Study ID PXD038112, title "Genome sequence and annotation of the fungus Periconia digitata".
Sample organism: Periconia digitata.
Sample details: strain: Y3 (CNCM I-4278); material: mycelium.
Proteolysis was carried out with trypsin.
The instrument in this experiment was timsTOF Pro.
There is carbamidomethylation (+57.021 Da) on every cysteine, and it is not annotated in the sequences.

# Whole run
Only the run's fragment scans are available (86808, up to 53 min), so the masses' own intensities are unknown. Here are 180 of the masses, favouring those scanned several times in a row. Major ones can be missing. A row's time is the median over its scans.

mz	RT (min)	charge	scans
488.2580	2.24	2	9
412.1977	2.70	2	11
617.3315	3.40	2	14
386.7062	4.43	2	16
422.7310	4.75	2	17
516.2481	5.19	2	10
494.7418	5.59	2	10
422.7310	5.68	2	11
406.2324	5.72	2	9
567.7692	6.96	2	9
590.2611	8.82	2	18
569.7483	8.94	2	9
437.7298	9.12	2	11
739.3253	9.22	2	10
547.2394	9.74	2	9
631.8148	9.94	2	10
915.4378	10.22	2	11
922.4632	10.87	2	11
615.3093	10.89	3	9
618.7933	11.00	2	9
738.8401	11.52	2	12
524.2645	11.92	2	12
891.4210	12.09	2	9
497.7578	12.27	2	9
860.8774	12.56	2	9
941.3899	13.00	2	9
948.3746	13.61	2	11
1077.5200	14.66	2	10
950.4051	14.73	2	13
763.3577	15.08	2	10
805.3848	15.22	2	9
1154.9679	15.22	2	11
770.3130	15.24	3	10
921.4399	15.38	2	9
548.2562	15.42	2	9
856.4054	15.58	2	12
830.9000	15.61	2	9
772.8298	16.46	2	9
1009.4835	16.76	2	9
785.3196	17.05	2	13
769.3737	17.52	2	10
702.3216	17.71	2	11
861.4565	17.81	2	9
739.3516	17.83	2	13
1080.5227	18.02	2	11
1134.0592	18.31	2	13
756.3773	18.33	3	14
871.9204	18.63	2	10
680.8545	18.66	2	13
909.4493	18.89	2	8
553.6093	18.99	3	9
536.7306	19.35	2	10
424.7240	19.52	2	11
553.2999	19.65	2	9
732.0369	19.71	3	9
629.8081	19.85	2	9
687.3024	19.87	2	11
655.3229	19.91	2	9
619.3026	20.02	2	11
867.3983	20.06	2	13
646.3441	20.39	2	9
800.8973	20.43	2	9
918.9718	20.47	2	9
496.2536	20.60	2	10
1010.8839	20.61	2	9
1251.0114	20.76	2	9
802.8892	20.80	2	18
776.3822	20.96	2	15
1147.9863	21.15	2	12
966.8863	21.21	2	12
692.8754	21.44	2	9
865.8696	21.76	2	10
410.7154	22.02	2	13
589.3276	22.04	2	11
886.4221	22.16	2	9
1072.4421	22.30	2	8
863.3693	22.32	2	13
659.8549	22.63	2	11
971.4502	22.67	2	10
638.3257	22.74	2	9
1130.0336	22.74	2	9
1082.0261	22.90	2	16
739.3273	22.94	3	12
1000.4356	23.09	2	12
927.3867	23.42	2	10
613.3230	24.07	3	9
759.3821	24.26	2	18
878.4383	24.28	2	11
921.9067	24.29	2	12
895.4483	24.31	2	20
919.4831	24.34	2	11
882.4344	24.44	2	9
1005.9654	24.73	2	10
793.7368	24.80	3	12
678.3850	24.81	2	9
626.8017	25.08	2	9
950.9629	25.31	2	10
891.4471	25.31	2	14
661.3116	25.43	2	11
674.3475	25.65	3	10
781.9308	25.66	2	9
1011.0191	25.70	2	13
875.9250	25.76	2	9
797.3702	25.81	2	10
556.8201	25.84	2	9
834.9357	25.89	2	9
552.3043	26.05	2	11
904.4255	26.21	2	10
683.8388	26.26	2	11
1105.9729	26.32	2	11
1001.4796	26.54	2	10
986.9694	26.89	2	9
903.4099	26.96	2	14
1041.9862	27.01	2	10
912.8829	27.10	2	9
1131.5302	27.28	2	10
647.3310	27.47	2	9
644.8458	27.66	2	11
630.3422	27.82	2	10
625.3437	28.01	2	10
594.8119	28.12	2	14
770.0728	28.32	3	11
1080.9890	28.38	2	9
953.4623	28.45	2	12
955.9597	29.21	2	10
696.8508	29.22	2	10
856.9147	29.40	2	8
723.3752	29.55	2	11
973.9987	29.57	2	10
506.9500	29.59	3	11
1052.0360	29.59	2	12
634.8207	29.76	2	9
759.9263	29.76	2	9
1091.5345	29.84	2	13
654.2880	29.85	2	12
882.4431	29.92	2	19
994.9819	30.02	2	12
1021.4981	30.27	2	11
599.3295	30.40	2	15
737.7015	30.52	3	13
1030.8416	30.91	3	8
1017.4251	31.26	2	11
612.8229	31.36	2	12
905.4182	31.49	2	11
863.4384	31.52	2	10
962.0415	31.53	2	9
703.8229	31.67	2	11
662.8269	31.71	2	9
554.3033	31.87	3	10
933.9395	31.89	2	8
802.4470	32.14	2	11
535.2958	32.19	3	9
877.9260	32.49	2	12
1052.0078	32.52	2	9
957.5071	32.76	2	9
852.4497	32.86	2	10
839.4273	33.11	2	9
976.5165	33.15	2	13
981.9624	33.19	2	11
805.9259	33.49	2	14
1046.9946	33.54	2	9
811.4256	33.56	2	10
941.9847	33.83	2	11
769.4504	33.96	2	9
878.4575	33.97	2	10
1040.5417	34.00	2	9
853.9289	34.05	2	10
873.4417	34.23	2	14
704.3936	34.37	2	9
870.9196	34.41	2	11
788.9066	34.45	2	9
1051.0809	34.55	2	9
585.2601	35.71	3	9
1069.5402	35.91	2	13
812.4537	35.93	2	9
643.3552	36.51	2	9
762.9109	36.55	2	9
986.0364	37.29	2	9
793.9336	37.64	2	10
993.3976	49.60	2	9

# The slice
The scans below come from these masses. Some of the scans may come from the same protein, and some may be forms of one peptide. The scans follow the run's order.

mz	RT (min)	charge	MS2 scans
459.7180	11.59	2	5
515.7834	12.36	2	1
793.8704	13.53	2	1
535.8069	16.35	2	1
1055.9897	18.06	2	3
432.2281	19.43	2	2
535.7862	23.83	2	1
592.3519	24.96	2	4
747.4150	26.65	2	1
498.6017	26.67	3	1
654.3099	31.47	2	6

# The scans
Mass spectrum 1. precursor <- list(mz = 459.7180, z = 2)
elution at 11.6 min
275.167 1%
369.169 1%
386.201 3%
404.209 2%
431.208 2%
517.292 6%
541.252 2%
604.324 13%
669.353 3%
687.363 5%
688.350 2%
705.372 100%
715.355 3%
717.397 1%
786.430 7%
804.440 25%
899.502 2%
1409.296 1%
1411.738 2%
Peak assignments: none made
Possible identities:
1. VDTPMEAR (confidence 45%)
From: Bromodomain-containing protein (PDIGIT_LOCUS12168, A0A9W4UPE6), if the peptide is right

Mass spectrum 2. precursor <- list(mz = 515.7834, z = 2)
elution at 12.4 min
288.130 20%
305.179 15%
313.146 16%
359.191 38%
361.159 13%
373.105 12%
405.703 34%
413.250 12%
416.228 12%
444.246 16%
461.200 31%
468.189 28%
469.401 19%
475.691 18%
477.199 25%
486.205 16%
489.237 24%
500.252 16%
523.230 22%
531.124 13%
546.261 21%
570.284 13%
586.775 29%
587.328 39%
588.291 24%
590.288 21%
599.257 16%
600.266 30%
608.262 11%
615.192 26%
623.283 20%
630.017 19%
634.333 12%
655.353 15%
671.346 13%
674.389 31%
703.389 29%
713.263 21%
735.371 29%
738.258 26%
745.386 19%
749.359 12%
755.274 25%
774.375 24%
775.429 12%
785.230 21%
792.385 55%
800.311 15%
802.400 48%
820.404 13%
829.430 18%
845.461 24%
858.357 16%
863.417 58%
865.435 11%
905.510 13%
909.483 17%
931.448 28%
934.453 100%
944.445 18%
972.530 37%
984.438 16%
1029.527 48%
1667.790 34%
Peak assignments: none made
Possible identities: unknown

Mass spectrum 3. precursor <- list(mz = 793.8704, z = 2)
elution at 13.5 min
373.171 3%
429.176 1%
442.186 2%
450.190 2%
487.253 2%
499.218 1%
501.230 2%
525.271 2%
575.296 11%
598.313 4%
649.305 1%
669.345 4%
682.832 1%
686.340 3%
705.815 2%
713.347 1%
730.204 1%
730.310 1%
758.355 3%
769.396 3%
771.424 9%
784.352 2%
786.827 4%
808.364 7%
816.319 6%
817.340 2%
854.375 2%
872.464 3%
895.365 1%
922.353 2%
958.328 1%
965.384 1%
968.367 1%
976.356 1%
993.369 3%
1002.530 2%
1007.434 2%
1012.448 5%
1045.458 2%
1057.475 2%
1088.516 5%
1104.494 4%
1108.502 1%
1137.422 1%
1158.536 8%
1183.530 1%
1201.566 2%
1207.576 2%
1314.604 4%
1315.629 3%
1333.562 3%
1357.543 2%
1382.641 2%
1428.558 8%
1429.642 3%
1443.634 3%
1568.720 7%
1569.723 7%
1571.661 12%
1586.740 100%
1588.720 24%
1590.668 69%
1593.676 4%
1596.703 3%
Peak assignments:
m/z 499.218: b6
m/z 575.296: y5
m/z 649.305: y12-17^2+
m/z 686.340: y13^2+
m/z 758.355: y15^2+
m/z 771.424: y7
m/z 816.319: b9
m/z 872.464: y8
m/z 895.365: b10-18
m/z 1012.448: b11
m/z 1088.516: y10
m/z 1314.604: y12
m/z 1586.740: precursor
Possible identities:
1. ASGGPESETPVPTTEK (confidence 80%)
From: Bromodomain-containing protein (PDIGIT_LOCUS12168, A0A9W4UPE6), if the peptide is right

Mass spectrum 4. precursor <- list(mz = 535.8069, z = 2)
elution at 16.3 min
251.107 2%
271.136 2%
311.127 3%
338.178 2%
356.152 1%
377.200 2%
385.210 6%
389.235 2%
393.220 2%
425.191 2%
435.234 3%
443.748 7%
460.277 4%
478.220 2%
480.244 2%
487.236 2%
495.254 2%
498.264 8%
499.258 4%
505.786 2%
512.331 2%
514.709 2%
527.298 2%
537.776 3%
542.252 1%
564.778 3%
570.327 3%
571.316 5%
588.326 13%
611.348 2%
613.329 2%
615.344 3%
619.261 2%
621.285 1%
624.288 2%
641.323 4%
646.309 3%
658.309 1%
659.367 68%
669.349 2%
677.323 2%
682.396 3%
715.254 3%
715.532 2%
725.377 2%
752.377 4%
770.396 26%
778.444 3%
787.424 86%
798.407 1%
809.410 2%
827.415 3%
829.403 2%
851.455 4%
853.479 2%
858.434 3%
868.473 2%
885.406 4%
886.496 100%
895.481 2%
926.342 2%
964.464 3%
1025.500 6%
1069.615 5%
Peak assignments:
m/z 271.136: internal AQA
m/z 385.210: y7-18^2+
m/z 389.235: y3
m/z 435.234: y8-17^2+
m/z 443.748: y8^2+
m/z 460.277: y4
m/z 527.298: precursor-17^2+
m/z 570.327: y5-18
m/z 571.316: y5-17
m/z 588.326: y5
m/z 611.348: b6
m/z 659.367: y6
m/z 682.396: b7
m/z 770.396: y7-17
m/z 778.444: b8-17
m/z 787.424: y7
m/z 868.473: y8-18
m/z 886.496: y8
Possible identities:
1. AIVQAQALEK (confidence 99%)
From: Bromodomain-containing protein (PDIGIT_LOCUS12168, A0A9W4UPE6)

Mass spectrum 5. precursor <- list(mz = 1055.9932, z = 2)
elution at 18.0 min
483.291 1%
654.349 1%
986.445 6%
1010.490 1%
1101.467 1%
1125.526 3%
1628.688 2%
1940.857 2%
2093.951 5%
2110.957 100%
Peak assignments:
m/z 483.291: b5
m/z 654.349: b8
m/z 986.445: y9
m/z 1010.490: b14
m/z 1101.467: y10
m/z 1125.526: b15
m/z 1628.688: y19
m/z 1940.857: y22
m/z 2110.957: precursor
Possible identities:
1. VAQAIGGGGGGGGADPGDDDLQAR (confidence 60%)
From: Uncharacterized protein (PDIGIT_LOCUS5685, A0A9W4UDC8), if the peptide is right

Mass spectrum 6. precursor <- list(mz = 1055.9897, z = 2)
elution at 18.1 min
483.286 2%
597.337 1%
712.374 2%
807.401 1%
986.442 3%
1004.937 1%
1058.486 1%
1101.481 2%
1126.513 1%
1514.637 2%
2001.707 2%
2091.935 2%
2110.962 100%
Peak assignments:
m/z 483.286: b5
m/z 597.337: b7
m/z 807.401: b11-18
m/z 986.442: y9
m/z 1101.481: y10
m/z 1514.637: y17
m/z 2110.962: precursor
Possible identities:
1. VAQAIGGGGGGGGADPGDDDLQAR (confidence 60%)
From: Uncharacterized protein (PDIGIT_LOCUS5685, A0A9W4UDC8), if the peptide is right

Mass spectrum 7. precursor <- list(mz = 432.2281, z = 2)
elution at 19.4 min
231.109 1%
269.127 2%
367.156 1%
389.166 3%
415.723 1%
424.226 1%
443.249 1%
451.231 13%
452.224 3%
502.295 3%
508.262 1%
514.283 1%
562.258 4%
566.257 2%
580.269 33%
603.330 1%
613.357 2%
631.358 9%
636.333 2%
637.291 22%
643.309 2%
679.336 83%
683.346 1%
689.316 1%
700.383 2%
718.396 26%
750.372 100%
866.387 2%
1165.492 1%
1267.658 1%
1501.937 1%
Peak assignments:
m/z 451.231: y3
m/z 562.258: y4-18
m/z 580.269: y4
m/z 679.336: y5
m/z 750.372: y6
Possible identities:
1. IAVEFER (confidence 90%)
From: Uncharacterized protein (PDIGIT_LOCUS5685, A0A9W4UDC8)

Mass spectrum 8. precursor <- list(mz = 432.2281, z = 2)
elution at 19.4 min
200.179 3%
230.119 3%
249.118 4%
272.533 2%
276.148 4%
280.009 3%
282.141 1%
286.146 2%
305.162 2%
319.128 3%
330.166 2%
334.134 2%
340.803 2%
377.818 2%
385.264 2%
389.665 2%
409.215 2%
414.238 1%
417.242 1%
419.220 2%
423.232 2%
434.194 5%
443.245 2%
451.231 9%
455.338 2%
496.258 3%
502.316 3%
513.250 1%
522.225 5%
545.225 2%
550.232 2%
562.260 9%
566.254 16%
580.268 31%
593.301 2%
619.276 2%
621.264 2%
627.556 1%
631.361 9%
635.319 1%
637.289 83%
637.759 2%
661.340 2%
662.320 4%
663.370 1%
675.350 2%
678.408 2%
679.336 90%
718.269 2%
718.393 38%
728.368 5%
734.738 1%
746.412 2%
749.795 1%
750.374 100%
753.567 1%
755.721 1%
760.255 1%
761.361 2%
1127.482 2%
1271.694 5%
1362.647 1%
The same precursor as scan 7 and at about the same time. The peaks in common include that scan's y3, y4, y5 and y6.
Peak assignments:
m/z 286.146: y2-18
m/z 423.232: precursor-18^2+
m/z 451.231: y3
m/z 562.260: y4-18
m/z 580.268: y4
m/z 661.340: y5-18
m/z 662.320: y5-17
m/z 679.336: y5
m/z 750.374: y6
Possible identities:
1. IAVEFER (confidence 75%)
From: Uncharacterized protein (PDIGIT_LOCUS5685, A0A9W4UDC8), if the peptide is right

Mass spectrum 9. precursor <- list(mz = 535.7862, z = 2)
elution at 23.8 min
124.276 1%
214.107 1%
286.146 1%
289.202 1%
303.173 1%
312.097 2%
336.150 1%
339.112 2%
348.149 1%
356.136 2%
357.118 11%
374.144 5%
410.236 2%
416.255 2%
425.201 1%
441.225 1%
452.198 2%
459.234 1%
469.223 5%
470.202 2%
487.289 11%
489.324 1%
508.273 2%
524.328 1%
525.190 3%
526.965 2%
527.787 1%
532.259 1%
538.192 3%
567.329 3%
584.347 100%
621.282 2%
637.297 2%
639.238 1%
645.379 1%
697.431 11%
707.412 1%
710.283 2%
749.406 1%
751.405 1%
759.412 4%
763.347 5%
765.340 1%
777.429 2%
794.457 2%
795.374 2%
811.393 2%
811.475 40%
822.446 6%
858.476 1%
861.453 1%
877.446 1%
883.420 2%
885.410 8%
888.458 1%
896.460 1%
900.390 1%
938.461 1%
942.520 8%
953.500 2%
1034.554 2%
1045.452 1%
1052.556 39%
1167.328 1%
Peak assignments:
m/z 286.146: y2-17
m/z 303.173: y2
m/z 356.136: b3-18
m/z 357.118: b3-17
m/z 374.144: b3
m/z 410.236: internal PALQ
m/z 416.255: y3
m/z 469.223: b4-18
m/z 470.202: b4-17
m/z 487.289: y4
m/z 567.329: y5-17
m/z 584.347: y5
m/z 637.297: b6-18
m/z 697.431: y6
m/z 794.457: y7-17
m/z 811.475: y7
m/z 896.460: b8
m/z 942.520: y8
Possible identities:
1. QMNLPALQR (confidence 99%)
From: Uncharacterized protein (PDIGIT_LOCUS5685, A0A9W4UDC8)

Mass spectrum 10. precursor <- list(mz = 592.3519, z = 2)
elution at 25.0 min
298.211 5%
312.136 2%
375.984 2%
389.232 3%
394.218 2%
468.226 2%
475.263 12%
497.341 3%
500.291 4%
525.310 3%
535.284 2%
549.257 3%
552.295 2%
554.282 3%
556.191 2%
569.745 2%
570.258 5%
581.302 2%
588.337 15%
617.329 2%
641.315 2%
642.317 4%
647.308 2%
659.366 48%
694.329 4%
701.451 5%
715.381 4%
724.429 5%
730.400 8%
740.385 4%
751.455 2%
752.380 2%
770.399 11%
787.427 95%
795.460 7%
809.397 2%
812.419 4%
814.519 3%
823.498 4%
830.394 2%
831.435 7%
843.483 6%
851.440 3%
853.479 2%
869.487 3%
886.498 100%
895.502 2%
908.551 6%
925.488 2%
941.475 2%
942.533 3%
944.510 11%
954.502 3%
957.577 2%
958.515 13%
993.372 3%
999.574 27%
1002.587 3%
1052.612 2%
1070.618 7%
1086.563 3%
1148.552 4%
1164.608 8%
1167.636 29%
Against scan 4, this peptide measures about 113.09 Da heavier. Shared peaks include scan 4's y3, y5, y6, y7 and y8. Moved by the same mass, divided by the ion's charge: scan 4's b6 to 724.429 (b7 here), y8^2+ to 500.291 (y9^2+ here).
Peak assignments:
m/z 298.211: b3
m/z 389.232: y3
m/z 394.218: y7^2+
m/z 500.291: y9^2+
m/z 588.337: y5
m/z 659.366: y6
m/z 724.429: b7
m/z 770.399: y7-17
m/z 787.427: y7
m/z 795.460: b8
m/z 869.487: y8-17
m/z 886.498: y8
m/z 908.551: b9
m/z 999.574: y9
m/z 1052.612: y10-18
m/z 1070.618: y10
Possible identities:
1. LAIVQAQALEK (confidence 99%)
From: Bromodomain-containing protein (PDIGIT_LOCUS12168, A0A9W4UPE6)

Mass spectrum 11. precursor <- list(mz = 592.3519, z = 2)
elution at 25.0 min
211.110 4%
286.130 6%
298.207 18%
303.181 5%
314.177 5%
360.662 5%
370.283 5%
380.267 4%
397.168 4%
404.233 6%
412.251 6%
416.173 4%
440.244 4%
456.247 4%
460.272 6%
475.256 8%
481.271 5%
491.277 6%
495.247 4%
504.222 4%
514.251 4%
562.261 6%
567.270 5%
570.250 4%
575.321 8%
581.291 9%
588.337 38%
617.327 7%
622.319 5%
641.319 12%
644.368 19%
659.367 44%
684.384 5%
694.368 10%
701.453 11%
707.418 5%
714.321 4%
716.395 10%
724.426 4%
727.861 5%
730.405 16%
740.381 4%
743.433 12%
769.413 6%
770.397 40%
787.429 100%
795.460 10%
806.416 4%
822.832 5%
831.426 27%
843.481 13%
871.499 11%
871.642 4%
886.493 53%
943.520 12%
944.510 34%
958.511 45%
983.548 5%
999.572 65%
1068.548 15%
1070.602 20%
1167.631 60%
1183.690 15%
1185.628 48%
Same precursor as scan 10 and at about the same time. Shared peaks include that scan's b7, b8, y5, y6, y7, y8, y9 and y10.
Peak assignments:
m/z 298.207: b3
m/z 412.251: internal AIVQ
m/z 460.272: y4
m/z 491.277: y9-18^2+
m/z 588.337: y5
m/z 659.367: y6
m/z 707.418: b7-17
m/z 724.426: b7
m/z 769.413: y7-18
m/z 770.397: y7-17
m/z 787.429: y7
m/z 795.460: b8
m/z 886.493: y8
m/z 999.572: y9
m/z 1070.602: y10
m/z 1183.690: precursor
Possible identities:
1. LAIVQAQALEK (confidence 99%)
From: Bromodomain-containing protein (PDIGIT_LOCUS12168, A0A9W4UPE6)

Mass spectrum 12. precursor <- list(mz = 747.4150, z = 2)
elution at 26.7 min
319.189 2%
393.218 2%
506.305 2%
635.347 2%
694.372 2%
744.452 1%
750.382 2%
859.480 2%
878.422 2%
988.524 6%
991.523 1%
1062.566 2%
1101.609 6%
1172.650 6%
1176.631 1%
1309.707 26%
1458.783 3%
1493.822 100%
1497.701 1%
Peak assignments:
m/z 393.218: b4
m/z 506.305: b5
m/z 635.347: b6
m/z 744.452: y7
m/z 750.382: b7
m/z 859.480: y8
m/z 878.422: b8
m/z 988.524: y9
m/z 991.523: b9
m/z 1062.566: b10
m/z 1101.609: y10
m/z 1172.650: y11
m/z 1309.707: y12
m/z 1493.822: precursor
Possible identities:
1. AIHALEDQLALATK (confidence 99%)
From: Bromodomain-containing protein (PDIGIT_LOCUS12168, A0A9W4UPE6)

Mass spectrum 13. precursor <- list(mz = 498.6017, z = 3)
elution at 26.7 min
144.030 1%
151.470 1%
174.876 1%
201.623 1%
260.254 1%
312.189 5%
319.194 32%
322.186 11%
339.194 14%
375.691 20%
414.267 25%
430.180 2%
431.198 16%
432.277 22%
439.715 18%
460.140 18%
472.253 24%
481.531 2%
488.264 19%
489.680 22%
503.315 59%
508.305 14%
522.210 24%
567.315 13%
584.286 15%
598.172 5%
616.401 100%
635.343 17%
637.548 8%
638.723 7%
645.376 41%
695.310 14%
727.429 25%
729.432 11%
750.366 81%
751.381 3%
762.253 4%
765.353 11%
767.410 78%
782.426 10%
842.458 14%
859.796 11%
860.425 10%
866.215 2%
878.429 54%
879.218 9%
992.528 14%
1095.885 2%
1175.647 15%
Same neutral mass as scan 12, at another charge and at about the same time. Shared peaks include that scan's b6, b7 and b8.
Peak assignments:
m/z 319.194: y3
m/z 322.186: b3
m/z 375.691: b7^2+
m/z 414.267: y4-18
m/z 431.198: b8-17^2+
m/z 432.277: y4
m/z 439.715: b8^2+
m/z 503.315: y5
m/z 616.401: y6
m/z 635.343: b6
m/z 727.429: y7-17
m/z 750.366: b7
m/z 842.458: y8-17
m/z 860.425: b8-18
m/z 878.429: b8
m/z 1175.647: b11
Possible identities:
1. AIHALEDQLALATK (confidence 90%)
From: Bromodomain-containing protein (PDIGIT_LOCUS12168, A0A9W4UPE6)

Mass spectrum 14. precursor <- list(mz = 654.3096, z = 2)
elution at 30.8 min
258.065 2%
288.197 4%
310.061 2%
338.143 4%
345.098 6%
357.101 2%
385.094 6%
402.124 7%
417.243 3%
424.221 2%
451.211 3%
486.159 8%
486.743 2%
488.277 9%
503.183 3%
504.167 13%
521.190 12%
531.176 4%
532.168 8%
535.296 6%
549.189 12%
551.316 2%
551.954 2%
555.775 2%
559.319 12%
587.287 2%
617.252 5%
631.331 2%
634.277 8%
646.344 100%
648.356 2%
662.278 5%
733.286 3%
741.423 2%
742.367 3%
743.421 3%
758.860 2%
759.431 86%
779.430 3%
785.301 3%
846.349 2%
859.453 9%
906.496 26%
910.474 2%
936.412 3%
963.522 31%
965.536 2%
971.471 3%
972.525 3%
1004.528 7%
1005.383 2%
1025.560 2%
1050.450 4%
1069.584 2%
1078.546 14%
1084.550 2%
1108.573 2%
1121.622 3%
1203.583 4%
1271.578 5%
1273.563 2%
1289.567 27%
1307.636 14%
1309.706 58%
Peak assignments:
m/z 417.243: y3
m/z 488.277: y4
m/z 559.319: y5
m/z 646.344: y6
m/z 662.278: b7
m/z 1203.583: y12-17
Possible identities:
1. SGMGEVTSAALER (confidence 35%)
From: Uncharacterized protein (PDIGIT_LOCUS12463, A0A9W4UP71), if the peptide is right

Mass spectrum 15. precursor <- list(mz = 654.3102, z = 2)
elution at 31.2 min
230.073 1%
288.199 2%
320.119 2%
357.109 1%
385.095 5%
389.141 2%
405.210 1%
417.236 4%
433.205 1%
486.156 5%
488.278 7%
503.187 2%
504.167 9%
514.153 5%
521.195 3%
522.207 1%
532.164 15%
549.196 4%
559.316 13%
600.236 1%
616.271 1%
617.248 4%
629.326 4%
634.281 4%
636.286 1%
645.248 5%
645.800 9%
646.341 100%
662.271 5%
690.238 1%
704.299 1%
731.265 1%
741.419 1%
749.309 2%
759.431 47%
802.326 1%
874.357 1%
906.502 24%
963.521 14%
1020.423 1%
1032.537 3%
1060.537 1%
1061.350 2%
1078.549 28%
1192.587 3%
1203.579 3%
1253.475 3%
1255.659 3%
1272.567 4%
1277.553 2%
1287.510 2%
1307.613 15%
Peak assignments:
m/z 417.236: y3
m/z 488.278: y4
m/z 559.316: y5
m/z 629.326: y6-17
m/z 634.281: a7
m/z 645.800: precursor-17^2+
m/z 646.341: y6
m/z 662.271: b7
m/z 749.309: b8
m/z 802.326: b9-18
m/z 1032.537: y10
m/z 1203.579: y12-17
m/z 1307.613: precursor
Possible identities:
1. SGMGEVTSAALER (confidence 60%)
From: Uncharacterized protein (PDIGIT_LOCUS12463, A0A9W4UP71), if the peptide is right

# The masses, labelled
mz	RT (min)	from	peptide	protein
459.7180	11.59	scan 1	VDTPMEAR (only a guess)	Bromodomain-containing protein (A0A9W4UPE6), if the peptide is right
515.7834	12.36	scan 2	unassigned	-
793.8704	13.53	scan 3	ASGGPESETPVPTTEK (uncertain)	Bromodomain-containing protein (A0A9W4UPE6), if the peptide is right
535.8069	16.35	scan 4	AIVQAQALEK	Bromodomain-containing protein (A0A9W4UPE6)
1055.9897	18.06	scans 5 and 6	VAQAIGGGGGGGGADPGDDDLQAR (uncertain)	Uncharacterized protein (A0A9W4UDC8), if the peptide is right
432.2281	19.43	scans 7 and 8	IAVEFER	Uncharacterized protein (A0A9W4UDC8)
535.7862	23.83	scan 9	QMNLPALQR	Uncharacterized protein (A0A9W4UDC8)
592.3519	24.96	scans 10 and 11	LAIVQAQALEK	Bromodomain-containing protein (A0A9W4UPE6)
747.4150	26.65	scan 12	AIHALEDQLALATK	Bromodomain-containing protein (A0A9W4UPE6)
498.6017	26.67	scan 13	AIHALEDQLALATK	Bromodomain-containing protein (A0A9W4UPE6)
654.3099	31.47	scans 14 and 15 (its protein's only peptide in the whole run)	SGMGEVTSAALER (uncertain)	Uncharacterized protein (A0A9W4UP71), if the peptide is right (rests on one peptide)

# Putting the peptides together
- Scans 4, 10, 11, 12 and 13: 3 peptides of Bromodomain-containing protein (PDIGIT_LOCUS12168, A0A9W4UPE6). These scans cover residues 821-834 and 856-866 of its 896 residues. Scans 1 and 3 may belong here too.
- Scans 7 and 9: 2 peptides of Uncharacterized protein (PDIGIT_LOCUS5685, A0A9W4UDC8). These scans cover residues 119-134 of its 227 residues. Scans 5, 6 and 8 may belong here too.